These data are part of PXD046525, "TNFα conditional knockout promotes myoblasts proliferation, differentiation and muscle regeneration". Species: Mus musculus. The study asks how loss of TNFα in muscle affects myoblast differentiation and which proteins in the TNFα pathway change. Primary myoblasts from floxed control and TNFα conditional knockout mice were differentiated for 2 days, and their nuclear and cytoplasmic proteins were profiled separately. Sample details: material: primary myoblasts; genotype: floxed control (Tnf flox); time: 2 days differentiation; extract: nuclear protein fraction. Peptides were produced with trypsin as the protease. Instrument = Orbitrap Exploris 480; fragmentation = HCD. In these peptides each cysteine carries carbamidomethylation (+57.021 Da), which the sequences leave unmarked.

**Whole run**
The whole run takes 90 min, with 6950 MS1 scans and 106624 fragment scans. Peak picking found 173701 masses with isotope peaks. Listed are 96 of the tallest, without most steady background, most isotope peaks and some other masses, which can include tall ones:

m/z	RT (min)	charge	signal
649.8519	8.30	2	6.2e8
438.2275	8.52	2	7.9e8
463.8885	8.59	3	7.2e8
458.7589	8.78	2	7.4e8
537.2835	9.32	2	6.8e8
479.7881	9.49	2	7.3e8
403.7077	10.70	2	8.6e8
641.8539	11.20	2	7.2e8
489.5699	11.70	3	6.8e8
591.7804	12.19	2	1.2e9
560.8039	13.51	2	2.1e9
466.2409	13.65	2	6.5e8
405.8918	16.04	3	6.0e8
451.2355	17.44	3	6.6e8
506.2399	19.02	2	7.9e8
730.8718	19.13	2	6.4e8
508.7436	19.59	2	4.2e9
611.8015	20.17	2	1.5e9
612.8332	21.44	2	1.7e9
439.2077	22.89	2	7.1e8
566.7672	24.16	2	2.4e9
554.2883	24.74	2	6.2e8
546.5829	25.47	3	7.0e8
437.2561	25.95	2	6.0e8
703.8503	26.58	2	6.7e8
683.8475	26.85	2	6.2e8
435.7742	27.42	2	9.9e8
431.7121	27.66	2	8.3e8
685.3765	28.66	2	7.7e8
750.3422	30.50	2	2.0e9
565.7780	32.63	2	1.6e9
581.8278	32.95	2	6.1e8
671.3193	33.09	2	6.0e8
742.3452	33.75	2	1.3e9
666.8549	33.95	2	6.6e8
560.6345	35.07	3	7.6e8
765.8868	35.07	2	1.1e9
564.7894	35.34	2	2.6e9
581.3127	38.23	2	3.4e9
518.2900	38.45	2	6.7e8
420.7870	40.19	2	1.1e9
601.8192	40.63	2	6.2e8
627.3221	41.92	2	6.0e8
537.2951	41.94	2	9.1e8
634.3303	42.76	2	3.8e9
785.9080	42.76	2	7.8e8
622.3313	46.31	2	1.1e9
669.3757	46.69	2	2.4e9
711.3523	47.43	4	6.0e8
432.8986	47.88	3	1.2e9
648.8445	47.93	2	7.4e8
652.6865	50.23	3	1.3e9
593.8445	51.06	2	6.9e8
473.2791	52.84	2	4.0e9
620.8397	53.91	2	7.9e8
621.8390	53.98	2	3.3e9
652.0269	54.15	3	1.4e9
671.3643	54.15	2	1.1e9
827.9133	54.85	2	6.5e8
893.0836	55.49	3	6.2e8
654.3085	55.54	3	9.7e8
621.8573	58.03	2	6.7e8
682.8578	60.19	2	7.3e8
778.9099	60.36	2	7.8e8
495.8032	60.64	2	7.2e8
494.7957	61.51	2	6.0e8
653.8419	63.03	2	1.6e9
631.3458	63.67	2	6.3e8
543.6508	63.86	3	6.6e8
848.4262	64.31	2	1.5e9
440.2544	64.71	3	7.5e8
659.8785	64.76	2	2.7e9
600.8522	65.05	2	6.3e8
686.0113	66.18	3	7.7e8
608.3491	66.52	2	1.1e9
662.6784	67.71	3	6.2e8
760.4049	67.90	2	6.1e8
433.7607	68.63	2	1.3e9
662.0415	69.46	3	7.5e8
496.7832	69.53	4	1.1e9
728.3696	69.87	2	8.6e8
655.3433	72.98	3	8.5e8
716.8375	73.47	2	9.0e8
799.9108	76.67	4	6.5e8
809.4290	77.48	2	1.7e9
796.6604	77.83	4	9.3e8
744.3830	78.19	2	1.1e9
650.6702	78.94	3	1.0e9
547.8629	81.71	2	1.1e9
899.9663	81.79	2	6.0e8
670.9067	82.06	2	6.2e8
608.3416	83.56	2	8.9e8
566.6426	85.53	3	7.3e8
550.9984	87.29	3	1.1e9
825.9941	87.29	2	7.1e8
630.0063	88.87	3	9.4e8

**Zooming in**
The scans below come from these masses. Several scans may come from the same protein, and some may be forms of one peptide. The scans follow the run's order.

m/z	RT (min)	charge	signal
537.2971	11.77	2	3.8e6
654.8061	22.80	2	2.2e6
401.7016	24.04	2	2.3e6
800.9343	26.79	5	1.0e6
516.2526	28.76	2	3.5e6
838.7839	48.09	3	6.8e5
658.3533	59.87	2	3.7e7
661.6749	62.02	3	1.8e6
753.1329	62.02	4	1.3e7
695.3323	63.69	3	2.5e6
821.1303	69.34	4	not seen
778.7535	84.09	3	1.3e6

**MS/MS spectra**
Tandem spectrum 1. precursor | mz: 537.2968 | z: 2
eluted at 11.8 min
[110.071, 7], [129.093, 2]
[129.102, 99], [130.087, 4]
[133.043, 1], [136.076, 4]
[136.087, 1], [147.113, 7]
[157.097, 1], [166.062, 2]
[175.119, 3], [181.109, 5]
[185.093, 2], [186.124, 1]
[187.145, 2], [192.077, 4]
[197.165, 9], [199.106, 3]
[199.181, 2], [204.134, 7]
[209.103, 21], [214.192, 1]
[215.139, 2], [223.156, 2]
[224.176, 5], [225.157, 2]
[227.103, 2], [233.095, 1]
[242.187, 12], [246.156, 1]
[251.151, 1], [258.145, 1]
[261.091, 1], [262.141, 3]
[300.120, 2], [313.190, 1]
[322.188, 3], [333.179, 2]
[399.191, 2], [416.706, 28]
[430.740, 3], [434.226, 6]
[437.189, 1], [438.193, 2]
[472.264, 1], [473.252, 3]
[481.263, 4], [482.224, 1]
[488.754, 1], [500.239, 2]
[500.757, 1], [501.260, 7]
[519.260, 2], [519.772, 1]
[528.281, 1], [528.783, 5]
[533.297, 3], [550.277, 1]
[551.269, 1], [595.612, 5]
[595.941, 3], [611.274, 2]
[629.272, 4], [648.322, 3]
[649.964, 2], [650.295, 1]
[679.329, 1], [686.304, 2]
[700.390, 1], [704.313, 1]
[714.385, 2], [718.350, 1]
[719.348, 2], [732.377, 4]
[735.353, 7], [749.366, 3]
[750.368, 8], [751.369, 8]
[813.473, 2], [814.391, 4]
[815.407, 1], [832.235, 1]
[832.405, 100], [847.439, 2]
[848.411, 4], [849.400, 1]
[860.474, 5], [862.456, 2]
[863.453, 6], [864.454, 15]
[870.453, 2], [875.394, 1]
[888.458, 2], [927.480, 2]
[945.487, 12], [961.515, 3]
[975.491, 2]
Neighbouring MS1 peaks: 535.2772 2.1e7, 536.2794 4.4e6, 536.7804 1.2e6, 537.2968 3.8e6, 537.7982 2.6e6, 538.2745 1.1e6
Leading candidate: KLPSDVTEGK
Assignment confidence: confident
Other contenders: none close
From: RNA-binding protein 28 (Rbm28, Q8CGC6)
Ions assigned:
129.102,y1-H2O
130.087,y1-NH3
147.113,y1
157.097,int. PS-CO
185.093,int. PS
186.124,y2-H2O
204.134,y2
214.192,a2
224.176,b2-H2O
225.157,b2-NH3
242.187,b2
258.145,y5-H2O^2
300.120,int. PSD
333.179,y3
399.191,int. PSDV
416.706,y8^2
434.226,y4
473.252,y9^2
500.239,int. PSDVT
528.783,precursor-NH3^2
533.297,y5
648.322,y6
735.353,y7
814.391,y8-H2O
832.405,y8
870.453,b8
927.480,b9
945.487,y9

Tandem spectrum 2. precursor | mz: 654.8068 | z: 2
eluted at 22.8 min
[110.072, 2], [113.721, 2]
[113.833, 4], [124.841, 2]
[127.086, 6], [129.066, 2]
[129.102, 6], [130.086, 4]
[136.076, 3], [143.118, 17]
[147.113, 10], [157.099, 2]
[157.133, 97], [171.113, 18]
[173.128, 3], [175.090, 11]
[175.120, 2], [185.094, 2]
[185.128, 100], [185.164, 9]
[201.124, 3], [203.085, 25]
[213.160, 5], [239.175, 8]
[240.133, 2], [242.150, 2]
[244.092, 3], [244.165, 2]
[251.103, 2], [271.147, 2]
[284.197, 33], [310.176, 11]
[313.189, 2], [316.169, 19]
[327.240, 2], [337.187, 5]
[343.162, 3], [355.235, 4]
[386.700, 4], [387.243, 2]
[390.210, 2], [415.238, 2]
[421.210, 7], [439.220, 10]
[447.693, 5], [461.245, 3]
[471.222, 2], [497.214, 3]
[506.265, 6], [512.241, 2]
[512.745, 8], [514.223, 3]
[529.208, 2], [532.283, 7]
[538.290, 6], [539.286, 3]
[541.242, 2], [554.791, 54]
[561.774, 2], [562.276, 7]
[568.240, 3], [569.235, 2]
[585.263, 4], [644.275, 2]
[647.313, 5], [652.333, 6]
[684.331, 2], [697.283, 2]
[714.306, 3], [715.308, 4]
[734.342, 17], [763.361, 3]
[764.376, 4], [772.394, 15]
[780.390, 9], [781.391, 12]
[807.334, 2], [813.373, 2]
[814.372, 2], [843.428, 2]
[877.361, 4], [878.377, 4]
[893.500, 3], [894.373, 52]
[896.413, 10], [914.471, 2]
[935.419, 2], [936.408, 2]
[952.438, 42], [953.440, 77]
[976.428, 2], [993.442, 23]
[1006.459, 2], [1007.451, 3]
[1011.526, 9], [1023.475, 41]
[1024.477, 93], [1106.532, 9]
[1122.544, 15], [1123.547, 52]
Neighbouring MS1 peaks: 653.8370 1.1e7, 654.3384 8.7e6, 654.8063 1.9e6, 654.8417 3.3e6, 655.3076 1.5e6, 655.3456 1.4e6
Leading candidate: AMLVCSDAATNR
Assignment confidence: confident
Other contenders: none close
From: Semaphorin-7A (Sema7a, Q9QUR8)
Ions assigned:
175.090,a2
175.120,y1
203.085,b2
316.169,b3
387.243,a4
390.210,y3
415.238,b4
447.693,y8^2
461.245,y4
532.283,y5
647.313,y6
734.342,y7
894.373,y8
993.442,y9
1106.532,y10
Likely also present: AIVAGDQNVEYK (2+, m/z 653.84): y1 147.113, b2 185.128, b3 284.197, y2 310.176, b4 355.235, y3 439.220, y4 538.290, y5 652.333, y6 780.390, y8 952.438, y9 1023.475, y10 1122.544

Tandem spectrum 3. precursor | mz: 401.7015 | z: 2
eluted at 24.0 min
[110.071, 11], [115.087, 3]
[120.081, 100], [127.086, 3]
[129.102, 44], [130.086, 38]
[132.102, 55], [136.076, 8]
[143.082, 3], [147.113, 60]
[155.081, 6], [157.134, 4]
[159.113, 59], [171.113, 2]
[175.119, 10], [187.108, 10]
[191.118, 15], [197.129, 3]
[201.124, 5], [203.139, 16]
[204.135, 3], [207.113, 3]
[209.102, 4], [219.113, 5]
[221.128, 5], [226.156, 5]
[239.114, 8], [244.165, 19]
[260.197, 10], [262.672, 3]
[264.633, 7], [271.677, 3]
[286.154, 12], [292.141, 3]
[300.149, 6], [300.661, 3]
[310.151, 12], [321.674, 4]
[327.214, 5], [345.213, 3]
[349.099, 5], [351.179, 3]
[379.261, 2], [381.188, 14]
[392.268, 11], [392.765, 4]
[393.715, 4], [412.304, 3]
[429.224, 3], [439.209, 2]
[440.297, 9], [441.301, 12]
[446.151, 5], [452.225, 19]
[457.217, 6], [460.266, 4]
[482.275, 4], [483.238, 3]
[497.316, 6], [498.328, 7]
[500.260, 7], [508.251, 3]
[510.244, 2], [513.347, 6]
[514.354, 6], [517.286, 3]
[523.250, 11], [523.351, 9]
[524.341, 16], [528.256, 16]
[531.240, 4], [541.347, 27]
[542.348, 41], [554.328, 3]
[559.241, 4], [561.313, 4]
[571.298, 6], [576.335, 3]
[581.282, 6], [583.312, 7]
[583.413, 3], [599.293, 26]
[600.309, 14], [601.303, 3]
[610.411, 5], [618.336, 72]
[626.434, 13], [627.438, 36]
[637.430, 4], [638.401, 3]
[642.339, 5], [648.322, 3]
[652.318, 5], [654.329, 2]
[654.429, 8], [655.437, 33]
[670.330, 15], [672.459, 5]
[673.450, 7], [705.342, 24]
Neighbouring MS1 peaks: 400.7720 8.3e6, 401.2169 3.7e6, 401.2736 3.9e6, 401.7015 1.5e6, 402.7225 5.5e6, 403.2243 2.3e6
Leading candidate: PGMCLPK
Assignment confidence: fairly confident
Other contenders: none close
From: Semaphorin-7A (Sema7a, Q9QUR8)
Ions assigned:
127.086,a2
129.102,y1-H2O
130.086,y1-NH3
147.113,y1
155.081,b2
226.156,y2-H2O
244.165,y2
446.151,b4
500.260,y4-NH3
517.286,y4
531.240,a5
559.241,b5
648.322,y5
705.342,y6

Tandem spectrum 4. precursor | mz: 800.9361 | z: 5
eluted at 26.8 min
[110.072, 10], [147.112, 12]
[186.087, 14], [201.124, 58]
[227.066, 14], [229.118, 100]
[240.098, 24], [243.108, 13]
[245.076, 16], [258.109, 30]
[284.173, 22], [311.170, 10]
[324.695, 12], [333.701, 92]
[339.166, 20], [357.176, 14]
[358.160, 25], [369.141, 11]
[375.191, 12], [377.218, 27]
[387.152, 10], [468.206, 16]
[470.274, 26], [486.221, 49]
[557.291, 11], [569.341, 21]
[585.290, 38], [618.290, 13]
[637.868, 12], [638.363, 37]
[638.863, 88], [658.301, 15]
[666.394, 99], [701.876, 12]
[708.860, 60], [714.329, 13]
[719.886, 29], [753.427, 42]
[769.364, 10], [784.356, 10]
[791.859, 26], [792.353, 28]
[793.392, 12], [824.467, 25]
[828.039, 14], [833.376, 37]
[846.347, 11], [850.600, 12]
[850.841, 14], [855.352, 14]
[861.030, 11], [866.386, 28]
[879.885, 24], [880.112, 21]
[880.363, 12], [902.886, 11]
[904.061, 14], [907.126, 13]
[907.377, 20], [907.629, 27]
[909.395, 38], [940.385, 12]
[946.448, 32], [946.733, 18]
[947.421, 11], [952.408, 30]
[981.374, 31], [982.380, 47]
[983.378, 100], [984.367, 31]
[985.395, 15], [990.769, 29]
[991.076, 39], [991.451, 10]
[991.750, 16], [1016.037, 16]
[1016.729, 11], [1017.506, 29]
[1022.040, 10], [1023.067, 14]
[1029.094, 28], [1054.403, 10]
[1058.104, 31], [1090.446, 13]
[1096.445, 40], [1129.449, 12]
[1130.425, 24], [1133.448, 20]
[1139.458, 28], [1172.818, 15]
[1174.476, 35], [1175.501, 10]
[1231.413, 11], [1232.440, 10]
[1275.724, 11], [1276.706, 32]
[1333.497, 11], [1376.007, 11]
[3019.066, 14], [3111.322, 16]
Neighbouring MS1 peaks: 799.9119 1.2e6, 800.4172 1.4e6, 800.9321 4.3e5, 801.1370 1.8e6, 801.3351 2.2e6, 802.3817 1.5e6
Leading candidate: VEEQVEDSDDEEDDDSHDDEEERESTIASPVSVHK
Assignment confidence: confident
Other contenders: none close
From: RNA-binding protein 28 (Rbm28, Q8CGC6)
Ions assigned:
110.072,immonium H
147.112,y1
201.124,a2
229.118,b2
284.173,y2
324.695,y6-H2O^2
333.701,y6^2
339.166,int. EQV-H2O
357.176,int. EQV
358.160,b3
369.141,int. EEQ-H2O
377.218,y7^2
387.152,int. EEQ
468.206,b4-H2O
470.274,y4
486.221,b4
557.291,a5
569.341,y5
585.290,b5
666.394,y6
714.329,b6
753.427,y7
824.467,y8
828.039,y22^3
866.386,y23^3
909.395,y24^3
952.408,y25^3
1022.040,b26^3
1029.094,y27^3
1058.104,y28^3
1096.445,y29^3
1139.458,y30^3
1231.413,b21^2

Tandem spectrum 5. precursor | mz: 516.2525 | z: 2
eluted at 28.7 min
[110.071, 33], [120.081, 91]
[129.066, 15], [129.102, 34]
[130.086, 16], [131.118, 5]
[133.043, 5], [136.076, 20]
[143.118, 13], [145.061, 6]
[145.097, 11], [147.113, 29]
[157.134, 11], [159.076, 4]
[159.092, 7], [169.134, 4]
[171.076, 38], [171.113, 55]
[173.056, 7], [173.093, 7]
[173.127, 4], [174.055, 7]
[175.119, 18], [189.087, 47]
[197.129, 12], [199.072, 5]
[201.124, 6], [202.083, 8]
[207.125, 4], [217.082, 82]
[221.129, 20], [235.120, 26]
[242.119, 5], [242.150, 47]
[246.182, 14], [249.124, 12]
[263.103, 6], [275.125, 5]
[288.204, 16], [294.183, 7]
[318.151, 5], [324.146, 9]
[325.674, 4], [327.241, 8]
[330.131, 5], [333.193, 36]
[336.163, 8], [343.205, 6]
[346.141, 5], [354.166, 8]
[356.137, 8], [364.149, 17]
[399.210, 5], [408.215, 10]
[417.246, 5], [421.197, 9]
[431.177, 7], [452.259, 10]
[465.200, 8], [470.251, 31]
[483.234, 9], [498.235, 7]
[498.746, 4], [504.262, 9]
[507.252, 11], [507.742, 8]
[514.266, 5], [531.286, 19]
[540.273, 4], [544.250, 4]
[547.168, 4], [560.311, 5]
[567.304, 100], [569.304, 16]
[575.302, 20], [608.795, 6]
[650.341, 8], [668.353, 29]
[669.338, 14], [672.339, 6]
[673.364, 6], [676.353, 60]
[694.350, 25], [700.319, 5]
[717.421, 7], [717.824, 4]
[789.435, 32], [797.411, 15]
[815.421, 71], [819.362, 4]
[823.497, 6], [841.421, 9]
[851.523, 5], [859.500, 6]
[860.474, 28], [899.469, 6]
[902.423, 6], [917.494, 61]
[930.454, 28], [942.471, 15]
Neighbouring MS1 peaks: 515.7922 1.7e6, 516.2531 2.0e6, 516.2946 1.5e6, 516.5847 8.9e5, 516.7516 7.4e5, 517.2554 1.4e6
Leading candidate: TDFTPHWK
Assignment confidence: confident
Other contenders: none close
From: Transcriptional repressor p66-beta (Gatad2b, Q8VHR5)
Ions assigned:
110.071,immonium H
120.081,immonium F
129.102,y1-H2O
130.086,y1-NH3
147.113,y1
159.092,immonium W
189.087,a2
199.072,b2-H2O
207.125,int. PH-CO
217.082,b2
221.129,int. FT-CO
235.120,int. PH
249.124,int. FT
263.103,int. DF
324.146,int. HW
325.674,y5-H2O^2
333.193,y2
346.141,b3-H2O
364.149,b3
399.210,y6-H2O^2
408.215,y6^2
421.197,int. PHW
465.200,b4
470.251,y3
483.234,int. FTPH
507.252,precursor-H2O^2
507.742,precursor-NH3^2
567.304,y4
650.341,y5-H2O
668.353,y5
797.411,y6-H2O
815.421,y6
930.454,y7
Likely also present: LGALTAEEVK (2+, m/z 515.79): b2 171.113, b3 242.150, y2 246.182, y5 575.302, y6 676.353, y7 789.435, y8 860.474, y9 917.494

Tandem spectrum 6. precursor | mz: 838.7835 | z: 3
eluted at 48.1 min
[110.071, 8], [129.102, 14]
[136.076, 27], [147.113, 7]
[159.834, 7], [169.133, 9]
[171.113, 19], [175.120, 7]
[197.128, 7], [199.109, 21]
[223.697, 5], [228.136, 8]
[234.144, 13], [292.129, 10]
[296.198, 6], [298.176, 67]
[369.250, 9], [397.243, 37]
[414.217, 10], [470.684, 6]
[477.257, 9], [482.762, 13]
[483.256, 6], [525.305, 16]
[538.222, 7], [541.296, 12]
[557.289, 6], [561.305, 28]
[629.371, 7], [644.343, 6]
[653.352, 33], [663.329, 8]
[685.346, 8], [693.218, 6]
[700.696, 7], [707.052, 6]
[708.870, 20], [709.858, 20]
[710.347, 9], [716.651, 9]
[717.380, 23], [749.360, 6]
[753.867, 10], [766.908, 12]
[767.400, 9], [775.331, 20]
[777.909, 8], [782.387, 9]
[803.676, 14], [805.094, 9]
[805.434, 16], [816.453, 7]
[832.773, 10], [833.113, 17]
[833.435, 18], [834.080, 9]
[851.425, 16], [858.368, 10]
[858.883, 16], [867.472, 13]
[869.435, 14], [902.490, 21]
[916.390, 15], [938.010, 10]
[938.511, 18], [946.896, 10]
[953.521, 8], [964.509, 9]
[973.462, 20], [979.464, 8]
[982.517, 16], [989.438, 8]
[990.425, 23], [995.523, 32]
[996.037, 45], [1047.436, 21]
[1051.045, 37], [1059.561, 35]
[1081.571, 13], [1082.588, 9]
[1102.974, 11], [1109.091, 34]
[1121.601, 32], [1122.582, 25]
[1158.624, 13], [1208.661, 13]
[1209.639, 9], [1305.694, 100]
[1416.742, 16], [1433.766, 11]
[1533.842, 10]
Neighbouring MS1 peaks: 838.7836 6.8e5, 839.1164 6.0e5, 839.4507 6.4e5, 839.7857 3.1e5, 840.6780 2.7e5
Leading candidate: TPVVQN(+0.98)AASIVQPSPAHVGQQGLSK
Assignment confidence: confident
Other contenders: none close
From: Transcriptional repressor p66-beta (Gatad2b, Q8VHR5)
Ions assigned:
110.071,immonium H
129.102,y1-H2O
147.113,y1
169.133,int. PV-CO
171.113,a2
197.128,int. PV
199.109,b2
228.136,int. VQ
234.144,y2
296.198,int. PVV
298.176,b3
369.250,a4
397.243,b4
477.257,y9^2
525.305,b5
561.305,y11^2
644.343,y13-H2O^2
653.352,y13^2
708.870,y14-NH3^2
717.380,y7
766.908,y15^2
816.453,y8
832.773,precursor-H2O^3
833.113,precursor-NH3^3
851.425,b9-H2O
869.435,b9
902.490,y18^2
938.010,y19^2
938.511,y19^2 iso1
953.521,y9
964.509,b10-H2O
982.517,b10
995.523,y20^2
1051.045,y21-NH3^2
1059.561,y21^2
1081.571,b11
1109.091,y22^2
1121.601,y11
1158.624,y23^2
1208.661,y12
1209.639,b12
1305.694,y13
1416.742,y14-NH3
1433.766,y14

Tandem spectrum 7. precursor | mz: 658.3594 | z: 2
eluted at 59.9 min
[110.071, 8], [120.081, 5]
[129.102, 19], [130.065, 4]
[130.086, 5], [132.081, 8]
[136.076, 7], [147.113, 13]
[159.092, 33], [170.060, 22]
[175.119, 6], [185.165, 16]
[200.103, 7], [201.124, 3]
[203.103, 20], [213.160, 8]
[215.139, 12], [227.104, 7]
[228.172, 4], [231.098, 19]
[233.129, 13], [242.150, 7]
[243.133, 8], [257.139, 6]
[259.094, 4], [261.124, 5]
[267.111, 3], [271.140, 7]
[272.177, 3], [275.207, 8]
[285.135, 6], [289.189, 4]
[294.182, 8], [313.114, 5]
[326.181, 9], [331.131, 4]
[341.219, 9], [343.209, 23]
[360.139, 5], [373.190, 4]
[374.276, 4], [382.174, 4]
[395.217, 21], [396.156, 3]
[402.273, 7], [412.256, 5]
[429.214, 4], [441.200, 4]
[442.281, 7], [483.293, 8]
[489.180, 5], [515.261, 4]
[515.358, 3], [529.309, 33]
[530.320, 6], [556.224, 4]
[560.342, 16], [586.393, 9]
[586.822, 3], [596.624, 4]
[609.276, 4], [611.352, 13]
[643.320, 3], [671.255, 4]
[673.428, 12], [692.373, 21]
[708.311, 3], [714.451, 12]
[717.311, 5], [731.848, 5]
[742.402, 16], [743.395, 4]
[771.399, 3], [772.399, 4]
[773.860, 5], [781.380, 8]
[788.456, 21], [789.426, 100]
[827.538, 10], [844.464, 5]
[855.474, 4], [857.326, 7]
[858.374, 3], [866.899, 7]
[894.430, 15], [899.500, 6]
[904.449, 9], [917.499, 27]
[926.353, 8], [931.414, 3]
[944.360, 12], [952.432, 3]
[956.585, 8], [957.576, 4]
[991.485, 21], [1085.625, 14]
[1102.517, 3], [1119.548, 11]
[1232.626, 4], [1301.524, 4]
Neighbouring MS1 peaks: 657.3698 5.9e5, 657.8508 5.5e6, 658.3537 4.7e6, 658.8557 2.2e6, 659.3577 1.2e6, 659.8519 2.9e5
Leading candidate: TEEELQAILAAK
Assignment confidence: fairly confident
Other contenders: none close
From: Suppressor of SWI4 1 homolog (Ppan, Q91YU8)
Ions assigned:
129.102,y1-H2O
130.086,y1-NH3
147.113,y1
201.124,y2-NH3
203.103,a2
231.098,b2
289.189,y3
360.139,b3
402.273,y4
489.180,b4
515.358,y5
586.393,y6
714.451,y7
827.538,y8
956.585,y9
1085.625,y10
Likely also present: LVQAAQMLQSDPYSVPAR (3+, m/z 658.68): y1 175.119, b2 213.160, b3 341.219, y3 343.209, b4 412.256, y4 442.281, b5 483.293, y5 529.309, b6 611.352, y6 692.373, y7 789.426, b8 855.474, y8 904.449, y9 991.485, y10 1119.548, y11 1232.626

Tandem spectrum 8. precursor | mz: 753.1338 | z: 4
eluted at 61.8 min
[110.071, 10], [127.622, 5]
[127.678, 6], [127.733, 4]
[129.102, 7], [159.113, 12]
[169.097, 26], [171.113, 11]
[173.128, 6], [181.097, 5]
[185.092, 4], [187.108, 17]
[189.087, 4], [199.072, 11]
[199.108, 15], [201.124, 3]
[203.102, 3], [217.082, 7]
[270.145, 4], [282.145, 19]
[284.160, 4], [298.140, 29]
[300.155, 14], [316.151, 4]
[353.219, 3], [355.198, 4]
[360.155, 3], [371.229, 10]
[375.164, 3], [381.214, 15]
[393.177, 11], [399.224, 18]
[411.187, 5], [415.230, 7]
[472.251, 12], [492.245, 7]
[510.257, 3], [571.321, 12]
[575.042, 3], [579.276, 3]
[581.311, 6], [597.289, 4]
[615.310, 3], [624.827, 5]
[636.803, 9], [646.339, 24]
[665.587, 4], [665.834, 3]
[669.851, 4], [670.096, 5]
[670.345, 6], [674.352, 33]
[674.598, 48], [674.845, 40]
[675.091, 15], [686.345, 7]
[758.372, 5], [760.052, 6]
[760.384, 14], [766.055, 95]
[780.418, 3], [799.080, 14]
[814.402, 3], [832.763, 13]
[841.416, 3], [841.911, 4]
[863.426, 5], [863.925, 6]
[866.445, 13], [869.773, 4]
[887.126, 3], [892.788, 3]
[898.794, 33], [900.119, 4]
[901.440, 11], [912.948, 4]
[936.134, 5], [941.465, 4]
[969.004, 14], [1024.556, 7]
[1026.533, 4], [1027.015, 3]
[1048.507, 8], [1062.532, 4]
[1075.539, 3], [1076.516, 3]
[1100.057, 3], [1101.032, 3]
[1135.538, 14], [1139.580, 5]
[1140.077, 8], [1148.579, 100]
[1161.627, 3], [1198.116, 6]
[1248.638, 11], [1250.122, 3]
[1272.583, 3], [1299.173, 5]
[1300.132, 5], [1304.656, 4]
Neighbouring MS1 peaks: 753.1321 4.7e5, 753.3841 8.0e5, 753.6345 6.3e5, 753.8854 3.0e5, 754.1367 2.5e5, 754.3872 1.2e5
Leading candidate: VSEPTTVPFDVRPGGVVHSFSQDVGPGNK
Assignment confidence: confident
Other contenders: none close
From: Myeloid-derived growth factor (Mydgf, Q9CPT4)
Ions assigned:
110.071,immonium H
129.102,y1-H2O
159.113,a2
169.097,b2-H2O
171.113,int. PT-CO
173.128,int. TV-CO
181.097,int. PT-H2O
185.092,int. TT-H2O
187.108,b2
189.087,int. SE-CO
199.072,int. SE-H2O
199.108,int. PT
201.124,int. TV
203.102,int. TT
217.082,int. SE
282.145,int. PTT-H2O
298.140,b3-H2O
300.155,int. PTT
316.151,b3
360.155,int. PFD
399.224,int. PTTV
415.230,y4
472.251,y5
571.321,y6
597.289,b6-H2O
636.803,y12^2
646.339,y19^3
674.352,y26^4
674.598,y26^4 iso1
674.845,y26^4 iso2
675.091,y26^4 iso3
686.345,y7
766.055,y22^3
799.080,y23^3
814.402,y8
832.763,y24^3
841.416,y17^2
841.911,y17^2 iso1
866.445,y25^3
898.794,y26^3
901.440,y9
969.004,y19^2
1048.507,y10
1100.057,y21^2
1135.538,y11
1139.580,y22-H2O^2
1140.077,y22-NH3^2
1148.579,y22^2
1198.116,y23^2
1248.638,y24^2
1299.173,y25^2

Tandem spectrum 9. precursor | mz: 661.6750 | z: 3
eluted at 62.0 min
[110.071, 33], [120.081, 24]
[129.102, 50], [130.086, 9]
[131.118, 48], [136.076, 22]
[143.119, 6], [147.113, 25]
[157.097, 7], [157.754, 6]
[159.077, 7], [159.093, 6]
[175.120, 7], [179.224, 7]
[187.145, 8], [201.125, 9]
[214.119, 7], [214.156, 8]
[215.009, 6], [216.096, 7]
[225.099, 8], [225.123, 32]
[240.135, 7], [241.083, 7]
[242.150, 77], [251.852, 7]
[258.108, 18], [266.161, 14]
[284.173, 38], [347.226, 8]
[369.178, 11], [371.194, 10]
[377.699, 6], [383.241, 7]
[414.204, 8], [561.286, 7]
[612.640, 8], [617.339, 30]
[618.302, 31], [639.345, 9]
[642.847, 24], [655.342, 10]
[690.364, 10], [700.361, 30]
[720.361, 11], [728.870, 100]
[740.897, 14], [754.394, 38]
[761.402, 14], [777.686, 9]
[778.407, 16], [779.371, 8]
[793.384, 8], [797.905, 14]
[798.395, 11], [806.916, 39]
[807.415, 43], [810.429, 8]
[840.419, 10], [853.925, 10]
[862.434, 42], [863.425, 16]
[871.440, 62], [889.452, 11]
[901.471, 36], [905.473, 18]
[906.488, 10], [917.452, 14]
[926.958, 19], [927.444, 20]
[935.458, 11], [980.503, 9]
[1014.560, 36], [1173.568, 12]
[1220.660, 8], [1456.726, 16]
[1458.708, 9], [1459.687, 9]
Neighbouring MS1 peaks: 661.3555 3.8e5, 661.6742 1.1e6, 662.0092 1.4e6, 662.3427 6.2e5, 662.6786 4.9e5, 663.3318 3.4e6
Leading candidate: IQEGVGN(+0.98)GNVLFHSFVHK
Assignment confidence: confident
Other contenders: none close
From: Suppressor of SWI4 1 homolog (Ppan, Q91YU8)
Ions assigned:
110.071,immonium H
120.081,immonium F
129.102,y1-H2O
130.086,y1-NH3
147.113,y1
157.097,int. GV
214.119,int. NV
214.156,a2
225.099,int. HS
225.123,b2-NH3
242.150,b2
258.108,int. QE
266.161,y2-H2O
284.173,y2
371.194,b3
377.699,y6^2
383.241,y3
617.339,y5
642.847,y11^2
700.361,y12^2
720.361,y13-NH3^2
728.870,y13^2
754.394,y6
778.407,y14^2
797.905,y15-H2O^2
798.395,y15-NH3^2
806.916,y15^2
807.415,y15^2 iso1
862.434,y16-H2O^2
871.440,y16^2
901.471,y7
926.958,y17-NH3^2
935.458,y17^2
1014.560,y8
1456.726,y13

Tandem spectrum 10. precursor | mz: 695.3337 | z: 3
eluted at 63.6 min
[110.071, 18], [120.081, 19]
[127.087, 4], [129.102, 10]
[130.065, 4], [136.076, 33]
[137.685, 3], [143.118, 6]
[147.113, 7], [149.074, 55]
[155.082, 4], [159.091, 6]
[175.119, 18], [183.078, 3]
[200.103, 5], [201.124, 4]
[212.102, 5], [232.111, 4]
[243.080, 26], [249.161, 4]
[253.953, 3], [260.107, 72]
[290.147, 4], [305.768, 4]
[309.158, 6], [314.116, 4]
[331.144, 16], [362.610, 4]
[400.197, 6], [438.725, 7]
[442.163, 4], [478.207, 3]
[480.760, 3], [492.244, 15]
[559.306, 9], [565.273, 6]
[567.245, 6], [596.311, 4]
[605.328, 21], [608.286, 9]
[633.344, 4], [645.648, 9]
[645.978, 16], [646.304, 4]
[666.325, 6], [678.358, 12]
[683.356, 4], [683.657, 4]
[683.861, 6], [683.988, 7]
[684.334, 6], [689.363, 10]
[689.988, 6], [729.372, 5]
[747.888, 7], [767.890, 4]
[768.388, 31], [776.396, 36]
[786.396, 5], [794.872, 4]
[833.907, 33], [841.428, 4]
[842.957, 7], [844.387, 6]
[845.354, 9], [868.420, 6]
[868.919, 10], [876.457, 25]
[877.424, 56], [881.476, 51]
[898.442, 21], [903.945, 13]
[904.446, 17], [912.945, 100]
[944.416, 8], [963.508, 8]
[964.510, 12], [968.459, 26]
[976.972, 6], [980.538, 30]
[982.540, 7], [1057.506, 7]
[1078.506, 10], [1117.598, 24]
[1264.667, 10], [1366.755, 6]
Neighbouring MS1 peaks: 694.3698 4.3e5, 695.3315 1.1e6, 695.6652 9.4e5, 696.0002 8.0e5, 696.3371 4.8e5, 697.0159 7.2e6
Leading candidate: MQASN(+0.98)GETFHVLYLTTDR
Assignment confidence: confident
Other contenders: none close
From: Semaphorin-7A (Sema7a, Q9QUR8)
Ions assigned:
110.071,immonium H
120.081,immonium F
136.076,immonium Y
175.119,y1
200.103,int. QA
232.111,a2
243.080,b2-NH3
260.107,b2
290.147,y2
314.116,b3-NH3
331.144,b3
492.244,y4
559.306,y9^2
605.328,y5
683.356,y11^2
683.861,y11^2 iso1
747.888,y12^2
767.890,y13-NH3^2
768.388,y6
776.396,y13^2
833.907,y14^2
868.420,y15-H2O^2
868.919,y15-NH3^2
877.424,y15^2
881.476,y7
903.945,y16-H2O^2
904.446,y16-H2O^2 iso1
912.945,y16^2
963.508,y8-NH3
968.459,y17-NH3^2
976.972,y17^2
980.538,y8
1117.598,y9
1264.667,y10

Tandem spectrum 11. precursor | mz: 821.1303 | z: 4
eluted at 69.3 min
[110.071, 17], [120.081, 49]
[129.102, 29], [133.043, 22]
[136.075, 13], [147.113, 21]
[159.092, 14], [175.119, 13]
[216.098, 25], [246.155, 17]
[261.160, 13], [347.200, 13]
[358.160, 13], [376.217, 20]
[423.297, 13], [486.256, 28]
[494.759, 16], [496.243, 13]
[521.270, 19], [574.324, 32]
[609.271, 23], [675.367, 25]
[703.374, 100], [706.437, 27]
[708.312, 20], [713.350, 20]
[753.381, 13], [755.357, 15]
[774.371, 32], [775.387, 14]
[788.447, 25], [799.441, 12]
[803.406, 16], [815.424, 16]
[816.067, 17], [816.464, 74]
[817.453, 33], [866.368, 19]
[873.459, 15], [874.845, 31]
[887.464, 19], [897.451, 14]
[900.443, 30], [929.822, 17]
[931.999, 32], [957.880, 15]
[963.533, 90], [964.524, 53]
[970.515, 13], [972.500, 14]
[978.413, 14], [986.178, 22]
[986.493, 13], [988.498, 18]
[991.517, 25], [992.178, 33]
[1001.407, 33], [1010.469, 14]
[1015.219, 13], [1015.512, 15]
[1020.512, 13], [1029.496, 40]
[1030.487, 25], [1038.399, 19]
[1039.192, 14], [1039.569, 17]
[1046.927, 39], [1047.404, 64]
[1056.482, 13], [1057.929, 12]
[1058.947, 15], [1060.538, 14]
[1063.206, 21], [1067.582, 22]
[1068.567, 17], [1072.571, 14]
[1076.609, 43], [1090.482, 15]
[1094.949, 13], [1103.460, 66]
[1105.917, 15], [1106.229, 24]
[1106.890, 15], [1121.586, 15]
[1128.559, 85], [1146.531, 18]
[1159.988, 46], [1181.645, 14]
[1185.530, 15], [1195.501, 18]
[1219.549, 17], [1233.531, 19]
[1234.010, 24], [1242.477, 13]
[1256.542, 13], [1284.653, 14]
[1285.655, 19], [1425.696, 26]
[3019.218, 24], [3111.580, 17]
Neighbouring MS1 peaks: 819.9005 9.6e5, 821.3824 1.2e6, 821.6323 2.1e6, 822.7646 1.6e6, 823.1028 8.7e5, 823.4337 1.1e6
Leading candidate: HEENVEQSCEPGHQSPSCILFIENLTAR
Assignment confidence: confident
Other contenders: none close
From: Semaphorin-7A (Sema7a, Q9QUR8)
Ions assigned:
110.071,immonium H
120.081,immonium F
133.043,immonium C(cam)
175.119,y1
246.155,y2
347.200,y3
574.324,y5
609.271,b5
675.367,y11^2
703.374,y6
799.441,y7-NH3
816.464,y7
866.368,b7
874.845,b15^2
957.880,b17-H2O^2
963.533,y8
1020.512,y18^2
1038.399,b18-NH3^2
1046.927,b18^2
1076.609,y9
1094.949,b19-NH3^2
1103.460,b19^2
1159.988,b20^2
1233.531,b21^2
1242.477,b10

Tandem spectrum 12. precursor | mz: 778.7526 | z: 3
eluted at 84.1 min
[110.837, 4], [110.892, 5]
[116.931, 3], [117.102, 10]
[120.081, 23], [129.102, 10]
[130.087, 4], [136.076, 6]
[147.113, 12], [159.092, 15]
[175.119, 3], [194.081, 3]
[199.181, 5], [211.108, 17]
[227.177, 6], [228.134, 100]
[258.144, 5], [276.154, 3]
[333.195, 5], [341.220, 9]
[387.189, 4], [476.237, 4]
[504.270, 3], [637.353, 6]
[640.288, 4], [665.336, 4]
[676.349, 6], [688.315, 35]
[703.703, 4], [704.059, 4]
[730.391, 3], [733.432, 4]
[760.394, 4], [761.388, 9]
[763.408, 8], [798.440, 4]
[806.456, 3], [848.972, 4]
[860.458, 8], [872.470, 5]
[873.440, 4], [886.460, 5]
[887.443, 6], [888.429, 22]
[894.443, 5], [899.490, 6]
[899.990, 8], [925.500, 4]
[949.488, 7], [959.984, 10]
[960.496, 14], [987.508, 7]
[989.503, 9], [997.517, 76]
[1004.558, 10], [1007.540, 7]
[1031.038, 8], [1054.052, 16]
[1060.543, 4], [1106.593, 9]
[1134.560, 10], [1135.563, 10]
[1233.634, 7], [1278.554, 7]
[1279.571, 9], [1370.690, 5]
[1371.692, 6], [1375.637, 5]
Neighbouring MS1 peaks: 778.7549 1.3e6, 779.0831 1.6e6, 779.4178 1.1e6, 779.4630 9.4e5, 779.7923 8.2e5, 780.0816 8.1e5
Leading candidate: VQIPGLENLHVFVPDSLAEEK
Assignment confidence: confident
Other contenders: none close
From: Mitogen-activated protein kinase kinase kinase 4 (Map3k4, O08648)
Ions assigned:
120.081,immonium F
129.102,y1-H2O
130.087,y1-NH3
147.113,y1
211.108,b2-NH3
228.134,b2
258.144,y2-H2O
276.154,y2
341.220,b3
387.189,y3-H2O
476.237,y4
676.349,y6
888.429,y8
987.508,y9
997.517,y18^2
1054.052,y19^2
1134.560,y10
1135.563,y10 iso1
1233.634,y11
1370.690,y12
1371.692,y12 iso1

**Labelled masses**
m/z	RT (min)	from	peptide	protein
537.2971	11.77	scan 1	KLPSDVTEGK	Rbm28
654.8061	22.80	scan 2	AMLVCSDAATNR	Sema7a
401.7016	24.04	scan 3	PGMCLPK	Sema7a
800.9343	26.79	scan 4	VEEQVEDSDDEEDDDSHDDEEERESTIASPVSVHK	Rbm28
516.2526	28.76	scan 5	TDFTPHWK	Gatad2b
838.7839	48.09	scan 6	TPVVQN(+0.98)AASIVQPSPAHVGQQGLSK	Gatad2b
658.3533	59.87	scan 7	TEEELQAILAAK	Ppan
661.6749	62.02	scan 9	IQEGVGN(+0.98)GNVLFHSFVHK	Ppan
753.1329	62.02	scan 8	VSEPTTVPFDVRPGGVVHSFSQDVGPGNK	Mydgf
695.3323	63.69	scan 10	MQASN(+0.98)GETFHVLYLTTDR	Sema7a
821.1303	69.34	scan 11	HEENVEQSCEPGHQSPSCILFIENLTAR	Sema7a
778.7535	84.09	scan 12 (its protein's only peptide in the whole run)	VQIPGLENLHVFVPDSLAEEK	Map3k4 (rests on one peptide)

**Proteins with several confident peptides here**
- Scans 1 and 4: 2 peptides of RNA-binding protein 28 (Rbm28, Q8CGC6). These scans cover residues 224-258 and 316-325 of its 750 residues.
- Scans 2, 3, 10 and 11: 4 peptides of Semaphorin-7A (Sema7a, Q9QUR8). These scans cover residues 285-296, 361-367, 414-431 and 577-604 of its 664 residues.
- Scans 5 and 6: 2 peptides of Transcriptional repressor p66-beta (Gatad2b, Q8VHR5). These scans cover residues 201-225 and 426-433 of its 594 residues.
- Scans 7 and 9: 2 peptides of Suppressor of SWI4 1 homolog (Ppan, Q91YU8). These scans cover residues 286-315 of its 470 residues.